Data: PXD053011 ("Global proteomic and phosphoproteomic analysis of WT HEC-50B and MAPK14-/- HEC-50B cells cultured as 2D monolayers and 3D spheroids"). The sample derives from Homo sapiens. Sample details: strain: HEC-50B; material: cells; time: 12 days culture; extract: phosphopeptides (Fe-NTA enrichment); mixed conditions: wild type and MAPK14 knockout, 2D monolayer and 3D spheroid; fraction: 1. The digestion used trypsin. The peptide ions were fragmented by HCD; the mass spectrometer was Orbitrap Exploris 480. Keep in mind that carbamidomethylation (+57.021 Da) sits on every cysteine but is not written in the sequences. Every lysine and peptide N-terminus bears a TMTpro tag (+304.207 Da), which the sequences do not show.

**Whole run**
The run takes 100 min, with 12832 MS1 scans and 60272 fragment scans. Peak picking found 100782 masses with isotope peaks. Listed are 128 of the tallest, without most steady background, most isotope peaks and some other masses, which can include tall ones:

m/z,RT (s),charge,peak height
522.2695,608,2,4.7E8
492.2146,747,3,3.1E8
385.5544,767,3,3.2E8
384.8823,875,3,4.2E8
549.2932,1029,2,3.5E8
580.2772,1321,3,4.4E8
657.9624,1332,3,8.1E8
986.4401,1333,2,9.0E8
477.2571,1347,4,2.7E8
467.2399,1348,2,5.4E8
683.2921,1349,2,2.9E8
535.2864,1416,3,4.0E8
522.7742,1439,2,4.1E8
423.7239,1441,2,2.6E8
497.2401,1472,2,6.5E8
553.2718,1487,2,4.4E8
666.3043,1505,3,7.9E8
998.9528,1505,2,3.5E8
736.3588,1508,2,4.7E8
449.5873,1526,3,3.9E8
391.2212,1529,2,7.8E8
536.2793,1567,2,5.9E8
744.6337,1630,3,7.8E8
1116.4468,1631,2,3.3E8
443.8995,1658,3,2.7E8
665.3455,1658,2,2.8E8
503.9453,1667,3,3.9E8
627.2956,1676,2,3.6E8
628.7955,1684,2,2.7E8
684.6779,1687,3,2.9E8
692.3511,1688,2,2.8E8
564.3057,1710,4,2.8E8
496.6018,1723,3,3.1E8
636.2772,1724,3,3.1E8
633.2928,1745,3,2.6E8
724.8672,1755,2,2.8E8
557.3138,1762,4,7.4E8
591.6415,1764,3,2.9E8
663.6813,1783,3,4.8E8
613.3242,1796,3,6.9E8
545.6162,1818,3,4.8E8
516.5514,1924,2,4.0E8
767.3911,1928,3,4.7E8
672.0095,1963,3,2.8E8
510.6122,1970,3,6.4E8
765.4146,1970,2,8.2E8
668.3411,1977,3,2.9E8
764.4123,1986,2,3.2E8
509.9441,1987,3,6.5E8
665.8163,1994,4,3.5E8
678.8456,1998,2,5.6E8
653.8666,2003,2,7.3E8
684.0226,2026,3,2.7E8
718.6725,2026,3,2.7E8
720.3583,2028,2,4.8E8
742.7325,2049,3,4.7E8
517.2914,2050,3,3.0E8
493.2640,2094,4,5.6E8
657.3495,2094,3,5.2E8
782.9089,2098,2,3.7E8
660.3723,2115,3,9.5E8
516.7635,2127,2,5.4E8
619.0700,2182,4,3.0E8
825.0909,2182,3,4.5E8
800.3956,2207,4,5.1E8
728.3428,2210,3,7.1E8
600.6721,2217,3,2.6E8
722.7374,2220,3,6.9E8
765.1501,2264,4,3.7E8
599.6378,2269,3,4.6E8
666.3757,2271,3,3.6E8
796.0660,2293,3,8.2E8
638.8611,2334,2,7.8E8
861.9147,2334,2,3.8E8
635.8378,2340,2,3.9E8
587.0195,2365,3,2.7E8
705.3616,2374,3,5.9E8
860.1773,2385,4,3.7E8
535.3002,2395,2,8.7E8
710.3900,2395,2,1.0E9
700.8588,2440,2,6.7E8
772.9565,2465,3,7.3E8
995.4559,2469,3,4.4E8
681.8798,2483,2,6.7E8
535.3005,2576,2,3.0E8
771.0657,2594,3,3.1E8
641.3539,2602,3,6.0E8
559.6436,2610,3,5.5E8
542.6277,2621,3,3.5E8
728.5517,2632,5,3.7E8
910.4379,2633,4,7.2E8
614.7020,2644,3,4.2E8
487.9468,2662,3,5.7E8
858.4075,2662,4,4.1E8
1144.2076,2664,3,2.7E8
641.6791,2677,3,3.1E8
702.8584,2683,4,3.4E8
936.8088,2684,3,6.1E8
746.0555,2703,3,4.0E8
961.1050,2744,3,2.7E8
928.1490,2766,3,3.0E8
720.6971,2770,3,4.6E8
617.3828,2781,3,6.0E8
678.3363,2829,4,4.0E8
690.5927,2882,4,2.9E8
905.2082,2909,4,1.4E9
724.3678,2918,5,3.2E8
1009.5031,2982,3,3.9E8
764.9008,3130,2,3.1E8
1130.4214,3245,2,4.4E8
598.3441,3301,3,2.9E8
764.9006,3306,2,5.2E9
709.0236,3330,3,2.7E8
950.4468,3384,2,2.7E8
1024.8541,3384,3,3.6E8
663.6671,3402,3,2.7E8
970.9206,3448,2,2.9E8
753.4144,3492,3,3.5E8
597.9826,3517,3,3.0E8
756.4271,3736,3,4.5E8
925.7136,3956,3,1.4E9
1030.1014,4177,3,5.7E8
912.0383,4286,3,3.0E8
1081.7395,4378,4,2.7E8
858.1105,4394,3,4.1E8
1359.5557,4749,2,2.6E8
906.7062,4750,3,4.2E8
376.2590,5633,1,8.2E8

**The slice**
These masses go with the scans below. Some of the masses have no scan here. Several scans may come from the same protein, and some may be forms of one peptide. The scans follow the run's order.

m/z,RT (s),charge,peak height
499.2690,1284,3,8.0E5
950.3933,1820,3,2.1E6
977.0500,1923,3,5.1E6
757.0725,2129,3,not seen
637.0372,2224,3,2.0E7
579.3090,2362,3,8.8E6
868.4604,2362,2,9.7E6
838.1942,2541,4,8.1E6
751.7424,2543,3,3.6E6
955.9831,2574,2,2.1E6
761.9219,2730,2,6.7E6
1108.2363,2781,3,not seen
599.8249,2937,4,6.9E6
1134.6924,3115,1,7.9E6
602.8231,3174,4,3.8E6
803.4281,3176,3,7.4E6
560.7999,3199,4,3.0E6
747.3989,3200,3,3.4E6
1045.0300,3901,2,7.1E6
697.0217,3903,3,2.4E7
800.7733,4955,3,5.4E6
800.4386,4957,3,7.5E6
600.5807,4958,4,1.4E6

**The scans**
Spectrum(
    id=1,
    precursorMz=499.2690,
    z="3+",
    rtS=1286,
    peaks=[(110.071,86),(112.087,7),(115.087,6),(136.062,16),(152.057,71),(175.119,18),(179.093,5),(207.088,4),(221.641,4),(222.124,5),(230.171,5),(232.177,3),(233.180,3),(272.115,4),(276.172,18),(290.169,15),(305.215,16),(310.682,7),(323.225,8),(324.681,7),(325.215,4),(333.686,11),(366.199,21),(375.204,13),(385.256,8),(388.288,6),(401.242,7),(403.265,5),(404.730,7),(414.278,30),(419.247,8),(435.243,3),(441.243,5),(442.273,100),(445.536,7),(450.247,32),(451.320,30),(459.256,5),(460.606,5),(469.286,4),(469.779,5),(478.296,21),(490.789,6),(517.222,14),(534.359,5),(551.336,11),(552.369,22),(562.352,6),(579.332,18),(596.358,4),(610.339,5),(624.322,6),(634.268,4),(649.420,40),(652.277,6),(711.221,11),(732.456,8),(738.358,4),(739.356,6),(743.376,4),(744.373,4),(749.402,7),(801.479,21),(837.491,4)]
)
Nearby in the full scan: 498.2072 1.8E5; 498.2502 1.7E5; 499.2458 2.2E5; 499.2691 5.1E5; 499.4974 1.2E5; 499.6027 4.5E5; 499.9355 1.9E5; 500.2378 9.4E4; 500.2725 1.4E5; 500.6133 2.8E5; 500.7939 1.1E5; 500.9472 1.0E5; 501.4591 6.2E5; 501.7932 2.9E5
Marked peaks:
imm H 110.071
b1++ 221.641
b2++ 290.169
tag ion 305.215
b3-H2O++ 324.681
y3++ 325.215
b3++ 333.686
b4-H3PO4++ 375.204
a1 414.278
b1 442.273
y1 451.320
y2-H2O 534.359
a2 551.336
y2 552.369
b2 579.332
y3 649.420
y4-H3PO4 732.456
b4-H3PO4 749.402
Peptide call: HHST[+79.9663]PTK
P(correct): 0.90
Not ruled out: HHS[+79.9663]TPTK (0.10)
From: General transcription factor 3C polypeptide 1 (GTF3C1, Q12789)

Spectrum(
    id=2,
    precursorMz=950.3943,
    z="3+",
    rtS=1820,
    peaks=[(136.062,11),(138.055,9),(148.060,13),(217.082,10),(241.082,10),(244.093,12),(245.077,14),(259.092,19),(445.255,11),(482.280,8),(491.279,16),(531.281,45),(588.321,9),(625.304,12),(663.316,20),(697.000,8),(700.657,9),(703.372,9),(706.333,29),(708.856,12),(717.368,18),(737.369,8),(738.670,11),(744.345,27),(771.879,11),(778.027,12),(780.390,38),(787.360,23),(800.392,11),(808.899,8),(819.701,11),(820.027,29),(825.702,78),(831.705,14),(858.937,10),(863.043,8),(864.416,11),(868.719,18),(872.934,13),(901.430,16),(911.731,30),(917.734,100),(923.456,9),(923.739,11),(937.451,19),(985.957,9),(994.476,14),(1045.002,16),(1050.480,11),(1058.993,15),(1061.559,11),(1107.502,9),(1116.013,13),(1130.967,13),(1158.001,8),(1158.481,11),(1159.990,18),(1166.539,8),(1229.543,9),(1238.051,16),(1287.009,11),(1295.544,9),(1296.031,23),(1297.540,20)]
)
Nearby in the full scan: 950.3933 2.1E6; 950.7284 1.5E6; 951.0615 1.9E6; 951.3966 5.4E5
Marked peaks:
y1 148.060
y2-H2O 259.092
b5++ 445.255
b2 491.279
b7++ 531.281
b10-NH3++ 708.856
b10++ 717.368
b11-NH3++ 737.369
b12-H3PO4++ 780.390
b13-H3PO4++ 808.899
b14-H3PO4++ 872.934
parent-H3PO4+++ 917.734
b15-H3PO4++ 937.451
b16-H3PO4++ 994.476
b17-H3PO4++ 1058.993
b7 1061.559
b18-H3PO4++ 1116.013
y20-H3PO4++ 1130.967
b20-H3PO4++ 1238.051
Peptide call: ADRLEGDRSEGS[+79.9663]GQENENEDEE
P(correct): 0.95
Not ruled out: n/a
From: DDB1- and CUL4-associated factor 6 (DCAF6, Q58WW2)

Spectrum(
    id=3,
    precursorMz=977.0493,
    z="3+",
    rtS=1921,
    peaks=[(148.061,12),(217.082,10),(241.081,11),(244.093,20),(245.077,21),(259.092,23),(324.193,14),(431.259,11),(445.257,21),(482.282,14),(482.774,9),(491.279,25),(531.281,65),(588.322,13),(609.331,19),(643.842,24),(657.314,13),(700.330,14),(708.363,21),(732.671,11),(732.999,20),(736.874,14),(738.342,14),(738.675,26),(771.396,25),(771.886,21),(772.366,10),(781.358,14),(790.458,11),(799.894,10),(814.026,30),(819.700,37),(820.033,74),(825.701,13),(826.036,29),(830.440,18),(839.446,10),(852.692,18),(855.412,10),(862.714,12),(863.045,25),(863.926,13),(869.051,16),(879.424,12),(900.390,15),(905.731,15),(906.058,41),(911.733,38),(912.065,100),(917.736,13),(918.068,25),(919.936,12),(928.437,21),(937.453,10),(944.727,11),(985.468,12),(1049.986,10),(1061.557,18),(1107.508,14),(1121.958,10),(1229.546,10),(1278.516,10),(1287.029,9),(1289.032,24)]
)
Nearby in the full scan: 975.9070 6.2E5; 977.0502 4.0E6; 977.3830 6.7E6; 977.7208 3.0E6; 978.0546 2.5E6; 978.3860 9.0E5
Compared with scan 2, this peptide measures about 79.96 Da heavier. Shared peaks include scan 2's b2, b5++, b7, b7++ and y1.
Marked peaks:
y1 148.061
y2-H2O 259.092
b3++ 324.193
b5++ 445.257
b2 491.279
b7++ 531.281
b8++ 609.331
b9-H3PO4++ 643.842
b10-H3PO4++ 708.363
b11-H3PO4++ 736.874
b7 1061.557
Peptide call: ADRLEGDRS[+79.9663]EGS[+79.9663]GQENENEDEE
P(correct): 0.90
Not ruled out: n/a
From: DDB1- and CUL4-associated factor 6 (DCAF6, Q58WW2)

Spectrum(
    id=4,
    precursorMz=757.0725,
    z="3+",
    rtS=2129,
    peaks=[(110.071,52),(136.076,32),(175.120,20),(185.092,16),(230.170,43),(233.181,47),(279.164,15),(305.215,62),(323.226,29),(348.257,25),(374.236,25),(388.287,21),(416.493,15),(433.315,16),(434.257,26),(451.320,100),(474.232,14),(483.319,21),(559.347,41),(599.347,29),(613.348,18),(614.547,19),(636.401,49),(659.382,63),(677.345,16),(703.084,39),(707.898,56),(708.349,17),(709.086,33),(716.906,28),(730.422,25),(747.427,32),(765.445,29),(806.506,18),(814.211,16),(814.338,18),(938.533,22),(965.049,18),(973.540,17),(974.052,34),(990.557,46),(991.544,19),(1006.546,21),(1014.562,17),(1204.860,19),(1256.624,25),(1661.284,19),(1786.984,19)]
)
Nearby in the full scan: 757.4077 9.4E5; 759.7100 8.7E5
Marked peaks:
tag ion 305.215
b1 434.257
y1 451.320
b3++ 483.319
y3 636.401
y4-H2O 747.427
y4 765.445
y6 990.557
Peptide call: EVKM[+15.9949]S[+79.9663]PQEGQK
P(correct): 0.99
Not ruled out: n/a
From: E3 ubiquitin-protein ligase TRIM22 (TRIM22, Q8IYM9)

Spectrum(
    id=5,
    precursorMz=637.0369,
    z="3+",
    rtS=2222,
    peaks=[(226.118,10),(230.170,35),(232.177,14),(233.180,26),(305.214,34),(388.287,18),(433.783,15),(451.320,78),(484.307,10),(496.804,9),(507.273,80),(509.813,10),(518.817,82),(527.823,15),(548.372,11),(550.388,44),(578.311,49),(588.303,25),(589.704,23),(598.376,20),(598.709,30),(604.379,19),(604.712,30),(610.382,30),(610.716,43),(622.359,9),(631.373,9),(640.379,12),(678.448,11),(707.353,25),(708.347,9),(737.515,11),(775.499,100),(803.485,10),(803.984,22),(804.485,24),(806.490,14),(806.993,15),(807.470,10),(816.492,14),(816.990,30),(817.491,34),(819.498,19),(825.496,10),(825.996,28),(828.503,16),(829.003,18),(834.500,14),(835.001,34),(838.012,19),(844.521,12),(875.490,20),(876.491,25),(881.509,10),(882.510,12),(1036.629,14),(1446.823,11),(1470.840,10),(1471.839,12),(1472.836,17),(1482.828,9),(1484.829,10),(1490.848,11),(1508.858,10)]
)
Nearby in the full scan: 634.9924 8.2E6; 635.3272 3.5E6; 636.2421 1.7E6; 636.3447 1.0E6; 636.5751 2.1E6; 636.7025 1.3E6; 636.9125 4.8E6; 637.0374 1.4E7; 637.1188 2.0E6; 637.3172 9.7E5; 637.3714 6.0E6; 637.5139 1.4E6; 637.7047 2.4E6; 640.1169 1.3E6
Marked peaks:
tag ion 305.214
b2++ 433.783
y1 451.320
b3++ 484.307
b4-H3PO4++ 518.817
y2 550.388
parent-H3PO4+++ 604.379
parent-H3PO4+++ isotope 604.712
y3 678.448
b1 737.515
y4 775.499
y5-H3PO4 844.521
b4-H3PO4 1036.629
Peptide call: KETS[+79.9663]PQVK
P(correct): 0.99
Not ruled out: n/a
From: RNA exonuclease 4 (REXO4, Q9GZR2)

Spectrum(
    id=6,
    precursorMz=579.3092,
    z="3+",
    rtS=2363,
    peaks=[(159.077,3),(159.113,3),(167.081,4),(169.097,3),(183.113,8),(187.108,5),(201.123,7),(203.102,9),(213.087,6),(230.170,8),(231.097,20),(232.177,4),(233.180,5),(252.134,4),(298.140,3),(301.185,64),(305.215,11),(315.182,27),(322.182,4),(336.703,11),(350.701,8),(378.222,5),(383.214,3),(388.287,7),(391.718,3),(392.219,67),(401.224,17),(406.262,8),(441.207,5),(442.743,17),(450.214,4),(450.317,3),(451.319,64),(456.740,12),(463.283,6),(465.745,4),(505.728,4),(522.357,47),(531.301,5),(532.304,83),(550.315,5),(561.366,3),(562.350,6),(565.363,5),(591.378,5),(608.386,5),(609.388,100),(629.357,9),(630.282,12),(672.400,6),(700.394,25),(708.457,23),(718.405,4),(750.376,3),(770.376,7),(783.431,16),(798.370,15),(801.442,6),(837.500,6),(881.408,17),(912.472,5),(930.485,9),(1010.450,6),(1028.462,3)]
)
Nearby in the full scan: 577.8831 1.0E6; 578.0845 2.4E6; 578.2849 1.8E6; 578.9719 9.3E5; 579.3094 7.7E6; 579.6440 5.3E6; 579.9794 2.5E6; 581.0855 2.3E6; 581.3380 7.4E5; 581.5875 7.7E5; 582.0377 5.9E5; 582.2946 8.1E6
Marked peaks:
internal-SA 159.077
internal-VS-CO 159.113
internal-PA 169.097
internal-VS 187.108
internal-TE-CO 203.102
internal-TE-H2O 213.087
internal-TE 231.097
tag ion 305.215
b1 406.262
y1 451.319
b2 463.283
y2 522.357
b3-H3PO4 532.304
y3-H2O 591.378
y3 609.388
b4-H3PO4 629.357
b3 630.282
b5-H3PO4 700.394
y4 708.457
a5 770.376
b5 798.370
b6-H3PO4 801.442
y5 837.500
b6-H2O 881.408
b7-H3PO4 930.485
b7-H2O 1010.450
b7 1028.462
Peptide call: TGS[+79.9663]PATEVSAK
P(correct): 0.99
Not ruled out: n/a
From: Lysine-specific demethylase 2B (KDM2B, Q8NHM5)

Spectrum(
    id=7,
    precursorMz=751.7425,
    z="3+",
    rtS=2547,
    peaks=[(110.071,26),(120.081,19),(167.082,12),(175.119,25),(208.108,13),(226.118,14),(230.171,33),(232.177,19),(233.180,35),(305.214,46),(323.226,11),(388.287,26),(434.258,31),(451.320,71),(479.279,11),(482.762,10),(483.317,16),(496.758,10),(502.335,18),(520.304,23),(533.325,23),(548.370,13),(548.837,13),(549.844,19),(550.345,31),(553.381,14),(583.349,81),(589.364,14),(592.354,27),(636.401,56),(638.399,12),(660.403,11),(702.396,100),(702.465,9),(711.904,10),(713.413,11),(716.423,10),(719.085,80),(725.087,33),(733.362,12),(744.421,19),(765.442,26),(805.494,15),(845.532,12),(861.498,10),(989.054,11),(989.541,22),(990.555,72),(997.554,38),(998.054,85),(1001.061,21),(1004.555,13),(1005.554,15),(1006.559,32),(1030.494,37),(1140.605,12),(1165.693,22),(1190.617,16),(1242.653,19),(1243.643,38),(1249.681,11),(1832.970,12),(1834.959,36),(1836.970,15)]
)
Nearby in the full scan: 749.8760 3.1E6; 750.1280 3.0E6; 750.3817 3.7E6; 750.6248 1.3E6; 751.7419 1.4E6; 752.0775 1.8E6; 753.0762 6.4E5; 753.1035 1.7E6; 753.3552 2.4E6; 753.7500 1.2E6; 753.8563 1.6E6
Relative to scan 4, the neutral mass is about 15.99 Da lighter. Recurring here: that scan's b1, b3++, y1, y3, y4 and y6.
Marked peaks:
tag ion 305.214
b1 434.258
y1 451.320
b3++ 483.317
b2 533.325
b4++ 548.837
b5-H3PO4++ 583.349
y3 636.401
parent-H3PO4+++ 719.085
y4 765.442
y10-H3PO4++ 861.498
y6 990.555
b5-H3PO4 1165.693
y8-H3PO4 1190.617
Peptide call: EVKMS[+79.9663]PQEGQK
P(correct): 0.99
Not ruled out: n/a
From: E3 ubiquitin-protein ligase TRIM22 (TRIM22, Q8IYM9)

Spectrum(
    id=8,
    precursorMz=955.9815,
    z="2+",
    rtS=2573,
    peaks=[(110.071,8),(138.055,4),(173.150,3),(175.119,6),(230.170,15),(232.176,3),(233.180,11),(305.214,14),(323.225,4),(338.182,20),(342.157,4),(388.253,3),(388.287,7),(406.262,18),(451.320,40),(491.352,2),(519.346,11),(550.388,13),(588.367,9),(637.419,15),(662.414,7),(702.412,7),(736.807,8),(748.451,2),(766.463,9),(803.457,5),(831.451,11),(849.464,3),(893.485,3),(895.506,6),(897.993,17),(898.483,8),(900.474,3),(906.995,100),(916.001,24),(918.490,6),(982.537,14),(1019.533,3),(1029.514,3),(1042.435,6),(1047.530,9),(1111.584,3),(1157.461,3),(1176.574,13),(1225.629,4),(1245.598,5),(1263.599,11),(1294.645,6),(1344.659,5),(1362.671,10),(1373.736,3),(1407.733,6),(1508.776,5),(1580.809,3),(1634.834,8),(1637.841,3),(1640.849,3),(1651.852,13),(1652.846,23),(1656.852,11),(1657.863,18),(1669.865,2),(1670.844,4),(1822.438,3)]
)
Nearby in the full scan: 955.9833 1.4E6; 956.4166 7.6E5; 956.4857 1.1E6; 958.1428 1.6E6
Marked peaks:
tag ion 305.214
b1 406.262
y1 451.320
a2 491.352
b2 519.346
y2 550.388
b3-H3PO4 588.367
y3 637.419
b4-H3PO4 702.412
y4-H2O 748.451
y4 766.463
b5-H3PO4 831.451
y5 895.506
parent-H3PO4++ 906.995
b6-H3PO4 918.490
y6 982.537
b7-H3PO4 1047.530
y7 1111.584
b8-H3PO4 1176.574
y8 1225.629
b9-H3PO4 1263.599
y9-H3PO4 1294.645
b10-H3PO4 1362.671
y10-H3PO4 1407.733
Peptide call: TLS[+79.9663]NESEESVK
P(correct): 0.99
Not ruled out: n/a
From: Lysine-specific demethylase 2B (KDM2B, Q8NHM5)

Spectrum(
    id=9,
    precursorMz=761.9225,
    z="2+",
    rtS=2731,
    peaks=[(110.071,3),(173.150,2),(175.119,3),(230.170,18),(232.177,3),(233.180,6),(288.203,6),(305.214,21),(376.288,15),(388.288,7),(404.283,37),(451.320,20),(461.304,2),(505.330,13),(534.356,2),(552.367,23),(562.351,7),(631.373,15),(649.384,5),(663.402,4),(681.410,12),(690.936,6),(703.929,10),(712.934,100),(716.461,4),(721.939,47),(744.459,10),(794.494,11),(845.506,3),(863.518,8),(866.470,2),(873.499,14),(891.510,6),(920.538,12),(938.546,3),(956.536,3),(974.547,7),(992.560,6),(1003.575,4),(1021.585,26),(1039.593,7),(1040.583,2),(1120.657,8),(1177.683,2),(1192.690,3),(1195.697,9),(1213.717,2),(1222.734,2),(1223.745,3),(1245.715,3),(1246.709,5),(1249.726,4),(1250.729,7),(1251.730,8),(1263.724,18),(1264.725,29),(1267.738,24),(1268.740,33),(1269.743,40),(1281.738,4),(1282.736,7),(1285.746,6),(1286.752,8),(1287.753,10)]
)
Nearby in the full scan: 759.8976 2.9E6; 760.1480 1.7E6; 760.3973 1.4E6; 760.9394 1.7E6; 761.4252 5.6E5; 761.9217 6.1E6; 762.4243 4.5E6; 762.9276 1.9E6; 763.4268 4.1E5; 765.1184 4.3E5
Marked peaks:
tag ion 305.214
a1 376.288
b1 404.283
y1 451.320
b2 505.330
a3 534.356
y2 552.367
b3 562.351
b4-H3PO4 631.373
y3-H2O 663.402
y3 681.410
parent-H3PO4++ 712.934
b5-H3PO4 744.459
y4 794.494
y5-H3PO4 863.518
b6-H3PO4 873.499
y6-H3PO4 920.538
b7-H3PO4 974.547
y7-H3PO4 1021.585
Peptide call: VTGS[+79.9663]LETK
P(correct): 0.99
Not ruled out: n/a
From: Non-selective voltage-gated ion channel VDAC1 (VDAC1, P21796)

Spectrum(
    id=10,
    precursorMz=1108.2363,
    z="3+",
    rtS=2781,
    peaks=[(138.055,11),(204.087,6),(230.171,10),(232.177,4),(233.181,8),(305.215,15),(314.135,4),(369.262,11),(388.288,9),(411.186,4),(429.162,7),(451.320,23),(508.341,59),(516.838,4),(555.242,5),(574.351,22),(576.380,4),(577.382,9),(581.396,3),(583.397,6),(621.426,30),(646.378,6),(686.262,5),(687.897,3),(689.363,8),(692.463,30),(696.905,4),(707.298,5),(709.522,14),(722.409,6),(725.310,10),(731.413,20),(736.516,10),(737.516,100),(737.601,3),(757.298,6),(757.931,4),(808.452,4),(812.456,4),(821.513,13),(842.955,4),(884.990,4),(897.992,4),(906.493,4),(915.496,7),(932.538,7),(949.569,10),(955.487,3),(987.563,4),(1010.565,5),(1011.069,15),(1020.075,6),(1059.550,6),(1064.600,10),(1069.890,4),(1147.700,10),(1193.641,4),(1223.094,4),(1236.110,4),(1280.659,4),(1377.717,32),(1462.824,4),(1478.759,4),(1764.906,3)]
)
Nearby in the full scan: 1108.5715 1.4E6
Marked peaks:
tag ion 305.215
internal-PTD 314.135
b1++ 369.262
internal-PPTD 411.186
internal-PSED 429.162
y1 451.320
y2 508.341
b4++ 516.838
internal-PPTDGS 555.242
b5++ 574.351
y3 621.426
b7++ 646.378
internal-PSEDQE 686.262
b8-H2O++ 687.897
y10++ 689.363
y4 692.463
b8++ 696.905
a1 709.522
b9-H3PO4++ 731.413
b1 737.516
y5 821.513
y6-NH3 932.538
y6 949.569
y7 1064.600
b5 1147.700
y8 1193.641
y9 1280.659
y10 1377.717
y11 1478.759
Peptide call: KPPTDGSTS[+79.9663]PTSTPSEDQEALGK
P(correct): 0.85
Not ruled out: KPPTDGST[+79.9663]SPTSTPSEDQEALGK (0.10)
From: Lysine-specific demethylase 2B (KDM2B, Q8NHM5)

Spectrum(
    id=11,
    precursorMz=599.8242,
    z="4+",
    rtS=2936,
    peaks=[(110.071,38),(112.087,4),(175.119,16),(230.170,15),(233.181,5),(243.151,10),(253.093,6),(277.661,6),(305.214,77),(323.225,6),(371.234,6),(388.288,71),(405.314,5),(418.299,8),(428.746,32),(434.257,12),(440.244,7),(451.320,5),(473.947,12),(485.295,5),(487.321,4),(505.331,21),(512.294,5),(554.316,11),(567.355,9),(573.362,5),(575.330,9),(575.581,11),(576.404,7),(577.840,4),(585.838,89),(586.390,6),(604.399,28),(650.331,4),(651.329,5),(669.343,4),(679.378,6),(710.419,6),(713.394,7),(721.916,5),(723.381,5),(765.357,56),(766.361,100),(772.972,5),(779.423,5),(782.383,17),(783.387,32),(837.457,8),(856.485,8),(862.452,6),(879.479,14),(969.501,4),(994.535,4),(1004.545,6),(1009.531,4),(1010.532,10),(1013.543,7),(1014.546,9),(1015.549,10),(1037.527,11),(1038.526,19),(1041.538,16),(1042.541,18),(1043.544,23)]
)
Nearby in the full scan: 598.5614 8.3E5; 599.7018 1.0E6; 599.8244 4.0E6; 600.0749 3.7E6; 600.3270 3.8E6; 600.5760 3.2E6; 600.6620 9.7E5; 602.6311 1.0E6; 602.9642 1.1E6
Marked peaks:
imm H 110.071
imm R-NH3 112.087
y1 175.119
y4++ 243.151
y5-H3PO4++ 277.661
tag ion 305.214
b4++ 371.234
b1 418.299
b5++ 428.746
y8-H3PO4++ 440.244
b7+++ 473.947
y4 485.295
b2-H2O 487.321
b2 505.331
y5-H3PO4 554.316
parent-H3PO4++++ 575.330
parent-H3PO4++++ isotope 575.581
a3 576.404
b3-H2O 586.390
b3 604.399
y6-H3PO4 669.343
internal-DMK 679.378
b7++ 710.419
y10-H3PO4++ 721.916
y11-H3PO4++ 779.423
b5 856.485
y8-H3PO4 879.479
Peptide call: LSVHDMKPLDS[+79.9663]PGRR
P(correct): 0.99
Not ruled out: n/a
From: Thyroid receptor-interacting protein 11 (TRIP11, Q15643)

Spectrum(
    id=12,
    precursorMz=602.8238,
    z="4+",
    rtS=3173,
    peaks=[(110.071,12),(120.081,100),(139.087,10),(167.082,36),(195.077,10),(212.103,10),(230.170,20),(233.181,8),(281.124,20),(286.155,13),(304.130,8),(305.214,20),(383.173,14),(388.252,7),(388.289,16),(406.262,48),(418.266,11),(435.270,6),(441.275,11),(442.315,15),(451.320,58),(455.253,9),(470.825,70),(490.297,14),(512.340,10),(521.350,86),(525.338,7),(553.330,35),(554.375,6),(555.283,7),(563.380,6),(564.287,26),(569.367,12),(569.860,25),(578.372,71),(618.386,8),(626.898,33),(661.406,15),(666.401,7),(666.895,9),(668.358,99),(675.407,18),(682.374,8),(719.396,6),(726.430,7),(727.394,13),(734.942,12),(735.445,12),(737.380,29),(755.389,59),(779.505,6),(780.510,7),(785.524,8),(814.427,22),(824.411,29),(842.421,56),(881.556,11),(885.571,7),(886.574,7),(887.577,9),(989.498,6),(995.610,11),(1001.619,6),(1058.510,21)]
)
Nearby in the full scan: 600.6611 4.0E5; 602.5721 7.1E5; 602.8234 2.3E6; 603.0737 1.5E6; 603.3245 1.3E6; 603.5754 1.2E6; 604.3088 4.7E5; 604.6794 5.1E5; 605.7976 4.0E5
Marked peaks:
imm F 120.081
internal-PN 212.103
tag ion 305.214
b1 406.262
y6+++ 418.266
y2++ 442.315
y1 451.320
y3++ 470.825
y4-H2O++ 512.340
y4++ 521.350
a2 525.338
b2 553.330
y5-H2O++ 569.367
y5-NH3++ 569.860
y5++ 578.372
y6-NH3++ 618.386
y6++ 626.898
y7-H3PO4++ 661.406
b3 668.358
a4 727.394
y8-H3PO4++ 734.942
y8-H3PO4++ isotope 735.445
b4-H2O 737.380
b4 755.389
a5 814.427
b5-H2O 824.411
b5 842.421
b6 989.498
b7-H3PO4 1058.510
Peptide call: TFDSSFS[+79.9663]PNTGKK
P(correct): 0.99
Not ruled out: n/a
From: Non-selective voltage-gated ion channel VDAC1 (VDAC1, P21796)

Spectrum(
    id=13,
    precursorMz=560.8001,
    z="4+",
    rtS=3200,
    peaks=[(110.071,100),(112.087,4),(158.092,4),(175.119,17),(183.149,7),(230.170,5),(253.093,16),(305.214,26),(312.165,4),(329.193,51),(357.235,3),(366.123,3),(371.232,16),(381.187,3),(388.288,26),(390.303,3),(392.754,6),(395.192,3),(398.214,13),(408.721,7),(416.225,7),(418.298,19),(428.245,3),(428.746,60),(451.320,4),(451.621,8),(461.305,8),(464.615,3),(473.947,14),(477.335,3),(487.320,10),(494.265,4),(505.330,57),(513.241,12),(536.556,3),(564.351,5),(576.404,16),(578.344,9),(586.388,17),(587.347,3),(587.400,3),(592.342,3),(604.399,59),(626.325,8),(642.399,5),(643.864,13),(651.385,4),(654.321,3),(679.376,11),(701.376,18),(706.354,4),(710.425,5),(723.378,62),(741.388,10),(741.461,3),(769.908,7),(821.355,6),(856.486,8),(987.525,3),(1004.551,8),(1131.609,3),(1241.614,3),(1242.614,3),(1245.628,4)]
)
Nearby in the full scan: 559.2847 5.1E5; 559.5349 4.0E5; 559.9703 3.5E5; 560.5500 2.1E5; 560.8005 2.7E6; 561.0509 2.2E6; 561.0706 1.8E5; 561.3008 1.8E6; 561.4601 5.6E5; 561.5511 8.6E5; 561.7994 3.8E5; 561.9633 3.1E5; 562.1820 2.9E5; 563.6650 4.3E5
Against scan 11, the neutral mass is about 156.10 Da lighter. Shared peaks include scan 11's b1, b2, b3, b4++, b5, b5++, b7+++ and y1. Shifted by that mass: scan 11's y4 to 329.193 (y3 here).
Marked peaks:
imm H 110.071
imm R-NH3 112.087
y1-NH3 158.092
y1 175.119
internal-HD 253.093
tag ion 305.214
y3-NH3 312.165
y3 329.193
b4++ 371.232
a1 390.303
y4-H3PO4 398.214
b1 418.298
b5++ 428.746
b7+++ 473.947
a2 477.335
b2-H2O 487.320
b6++ 494.265
b2 505.330
y5-H3PO4 513.241
internal-MK 564.351
a3 576.404
y8-H3PO4++ 578.344
b3-H2O 586.388
b3 604.399
y6-H3PO4 626.325
y9-H3PO4++ 643.864
internal-DMK 679.376
y10-H3PO4++ 701.376
y7-H3PO4 723.378
b4 741.461
y11-H3PO4++ 769.908
y7 821.355
b5 856.486
b6 987.525
Peptide call: LSVHDMKPLDS[+79.9663]PGR
P(correct): 0.99
Not ruled out: n/a
From: Thyroid receptor-interacting protein 11 (TRIP11, Q15643)

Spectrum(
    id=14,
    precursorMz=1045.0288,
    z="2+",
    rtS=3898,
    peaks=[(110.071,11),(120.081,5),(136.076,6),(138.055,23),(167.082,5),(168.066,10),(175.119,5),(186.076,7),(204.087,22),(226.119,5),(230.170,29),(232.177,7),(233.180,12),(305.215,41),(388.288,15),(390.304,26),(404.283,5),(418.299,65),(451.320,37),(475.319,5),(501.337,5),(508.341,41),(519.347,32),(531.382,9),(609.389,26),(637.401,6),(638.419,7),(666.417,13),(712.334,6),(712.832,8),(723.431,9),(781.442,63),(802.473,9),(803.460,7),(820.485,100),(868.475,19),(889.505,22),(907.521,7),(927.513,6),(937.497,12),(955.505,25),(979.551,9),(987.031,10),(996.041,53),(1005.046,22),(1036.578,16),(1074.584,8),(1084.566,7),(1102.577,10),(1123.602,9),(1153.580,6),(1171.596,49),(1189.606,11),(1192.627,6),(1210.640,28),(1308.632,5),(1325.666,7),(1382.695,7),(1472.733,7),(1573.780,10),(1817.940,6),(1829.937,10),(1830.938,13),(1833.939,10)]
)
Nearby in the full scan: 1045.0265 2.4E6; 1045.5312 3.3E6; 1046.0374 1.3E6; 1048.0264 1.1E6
Marked peaks:
imm F 120.081
tag ion 305.215
a1 390.304
b1 418.299
y1 451.320
b2-H2O 501.337
y2 508.341
b2 519.347
y3 609.389
a3 638.419
b3 666.417
y4 723.431
b4 781.442
y5-H2O 802.473
y5-NH3 803.460
y5 820.485
b5 868.475
y6-H3PO4 889.505
a6 927.513
b6-H2O 937.497
b6 955.505
parent-H3PO4++ 996.041
y7-H3PO4 1036.578
a7 1074.584
b7-H2O 1084.566
b7 1102.577
y8-H3PO4 1123.602
b8-H3PO4 1171.596
y9-H3PO4 1210.640
y10-H3PO4 1325.666
b10-H3PO4 1382.695
y11-H3PO4 1472.733
y12-H3PO4 1573.780
Peptide call: LTFDSSFS[+79.9663]PNTGK
P(correct): 0.99
Not ruled out: n/a
From: Non-selective voltage-gated ion channel VDAC1 (VDAC1, P21796)

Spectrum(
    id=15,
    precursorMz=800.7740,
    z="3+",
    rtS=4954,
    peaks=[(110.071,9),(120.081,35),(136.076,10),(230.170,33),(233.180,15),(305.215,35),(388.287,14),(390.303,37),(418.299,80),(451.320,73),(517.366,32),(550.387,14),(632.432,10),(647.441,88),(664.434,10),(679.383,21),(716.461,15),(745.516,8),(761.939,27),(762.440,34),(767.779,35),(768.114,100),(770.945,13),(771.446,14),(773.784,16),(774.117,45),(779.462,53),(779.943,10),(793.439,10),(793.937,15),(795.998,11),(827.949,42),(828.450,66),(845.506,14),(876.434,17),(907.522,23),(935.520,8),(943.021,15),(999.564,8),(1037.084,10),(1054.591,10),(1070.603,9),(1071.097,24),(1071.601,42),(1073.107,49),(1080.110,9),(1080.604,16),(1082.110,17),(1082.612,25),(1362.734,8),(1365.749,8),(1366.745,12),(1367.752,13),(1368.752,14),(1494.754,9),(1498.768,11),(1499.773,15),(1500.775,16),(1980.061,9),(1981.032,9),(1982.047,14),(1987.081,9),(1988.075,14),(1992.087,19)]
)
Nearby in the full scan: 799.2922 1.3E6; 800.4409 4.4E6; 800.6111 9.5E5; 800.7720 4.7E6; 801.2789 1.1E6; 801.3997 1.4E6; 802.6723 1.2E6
Marked peaks:
imm F 120.081
tag ion 305.215
a1 390.303
b1 418.299
y1 451.320
b2 517.366
y2 550.387
y3 647.441
b3 664.434
b9++ 679.383
y4-H3PO4 716.461
y11-H3PO4++ 761.939
y11-H3PO4++ isotope 762.440
parent-H3PO4+++ 767.779
parent-H3PO4+++ isotope 768.114
b4 779.462
b11++ 793.439
b11++ isotope 793.937
b12-H3PO4++ 827.949
b12-H3PO4++ isotope 828.450
y5-H3PO4 845.506
b6 907.522
b7 1054.591
Peptide call: IVFDAGFFRVES[+79.9663]PVK as its M+1 isotope
P(correct): 0.99
Not ruled out: n/a
From: Disks large-associated protein 5 (DLGAP5, Q15398)

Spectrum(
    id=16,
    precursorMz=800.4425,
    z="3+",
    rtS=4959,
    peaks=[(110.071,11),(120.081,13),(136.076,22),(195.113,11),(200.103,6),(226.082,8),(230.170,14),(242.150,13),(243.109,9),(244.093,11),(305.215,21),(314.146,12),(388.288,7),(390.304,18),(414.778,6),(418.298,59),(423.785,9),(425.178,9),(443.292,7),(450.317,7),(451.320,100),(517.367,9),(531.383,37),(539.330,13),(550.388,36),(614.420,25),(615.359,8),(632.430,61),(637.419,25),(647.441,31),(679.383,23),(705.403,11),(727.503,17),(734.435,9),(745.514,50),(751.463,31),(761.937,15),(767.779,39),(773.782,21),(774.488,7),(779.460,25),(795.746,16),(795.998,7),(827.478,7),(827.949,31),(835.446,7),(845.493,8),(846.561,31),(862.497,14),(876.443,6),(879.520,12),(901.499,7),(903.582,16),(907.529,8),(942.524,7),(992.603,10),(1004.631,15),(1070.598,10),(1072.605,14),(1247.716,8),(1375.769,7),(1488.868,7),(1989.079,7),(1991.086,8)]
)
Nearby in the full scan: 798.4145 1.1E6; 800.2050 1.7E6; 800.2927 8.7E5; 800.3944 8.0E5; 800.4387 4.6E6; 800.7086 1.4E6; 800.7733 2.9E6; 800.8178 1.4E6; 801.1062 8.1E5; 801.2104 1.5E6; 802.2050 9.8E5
Marked peaks:
imm F 120.081
internal-DAG 244.093
tag ion 305.215
a1 390.304
b1 418.298
y1 451.320
b2 517.367
y2 550.388
y3 647.441
b9++ 679.383
y11-H3PO4++ 761.937
parent-H3PO4+++ 767.779
b4 779.460
b12-H3PO4++ 827.949
b6 907.529
y14-H3PO4++ 942.524
Peptide call: IVFDAGFFRVES[+79.9663]PVK
P(correct): 0.99
Not ruled out: n/a
From: Disks large-associated protein 5 (DLGAP5, Q15398)
Probable second peptide in the scan: IITITGTQDQIQNAQYLLQNSVK, charge 4, m/z 800.20; its peaks: b2 531.383, b3 632.430, y3 637.419, b4 745.514, y4 751.463, b5 846.561, y5 879.520, b6 903.582, y6 992.603, b7 1004.631, b9 1247.716, b10 1375.769, b11 1488.868

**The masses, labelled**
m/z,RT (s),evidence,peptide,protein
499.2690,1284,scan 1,HHST[+79.9663]PTK (site uncertain),GTF3C1
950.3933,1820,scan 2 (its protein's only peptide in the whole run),ADRLEGDRSEGS[+79.9663]GQENENEDEE,DCAF6 (rests on one peptide)
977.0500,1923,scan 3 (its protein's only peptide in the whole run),ADRLEGDRS[+79.9663]EGS[+79.9663]GQENENEDEE,DCAF6 (rests on one peptide)
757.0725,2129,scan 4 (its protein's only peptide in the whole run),EVKM[+15.9949]S[+79.9663]PQEGQK,TRIM22 (rests on one peptide)
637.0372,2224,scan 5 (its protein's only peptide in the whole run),KETS[+79.9663]PQVK,REXO4 (rests on one peptide)
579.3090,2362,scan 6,TGS[+79.9663]PATEVSAK,KDM2B
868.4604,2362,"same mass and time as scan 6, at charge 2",TGS[+79.9663]PATEVSAK,KDM2B
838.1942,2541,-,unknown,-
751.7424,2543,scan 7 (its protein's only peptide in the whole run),EVKMS[+79.9663]PQEGQK,TRIM22 (rests on one peptide)
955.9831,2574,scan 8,TLS[+79.9663]NESEESVK,KDM2B
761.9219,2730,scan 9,VTGS[+79.9663]LETK,VDAC1
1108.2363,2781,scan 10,KPPTDGSTS[+79.9663]PTSTPSEDQEALGK (site uncertain),KDM2B
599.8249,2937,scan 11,LSVHDMKPLDS[+79.9663]PGRR,TRIP11
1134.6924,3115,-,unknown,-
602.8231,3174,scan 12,TFDSSFS[+79.9663]PNTGKK,VDAC1
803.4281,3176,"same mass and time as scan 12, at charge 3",TFDSSFS[+79.9663]PNTGKK,VDAC1
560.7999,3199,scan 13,LSVHDMKPLDS[+79.9663]PGR,TRIP11
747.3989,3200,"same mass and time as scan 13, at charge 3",LSVHDMKPLDS[+79.9663]PGR,TRIP11
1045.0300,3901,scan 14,LTFDSSFS[+79.9663]PNTGK,VDAC1
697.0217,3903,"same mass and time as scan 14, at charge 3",LTFDSSFS[+79.9663]PNTGK,VDAC1
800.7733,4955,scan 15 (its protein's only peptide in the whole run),IVFDAGFFRVES[+79.9663]PVK as its M+1 isotope,DLGAP5 (rests on one peptide)
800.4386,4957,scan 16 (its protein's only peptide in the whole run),IVFDAGFFRVES[+79.9663]PVK,DLGAP5 (rests on one peptide)
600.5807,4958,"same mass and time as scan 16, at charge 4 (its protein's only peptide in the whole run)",IVFDAGFFRVES[+79.9663]PVK,DLGAP5 (rests on one peptide)

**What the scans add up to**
- Scans 6, 8 and 10: 3 peptides of Lysine-specific demethylase 2B (KDM2B, Q8NHM5). These scans cover residues 437-459, 472-482 and 495-505 of its 1336 residues.
- Scans 9, 12 and 14: 3 peptides of Non-selective voltage-gated ion channel VDAC1 (VDAC1, P21796). These scans cover residues 54-61 and 97-110 of its 283 residues.
- Scans 11 and 13: 2 peptides of Thyroid receptor-interacting protein 11 (TRIP11, Q15643). These scans cover residues 1881-1895 of its 1979 residues.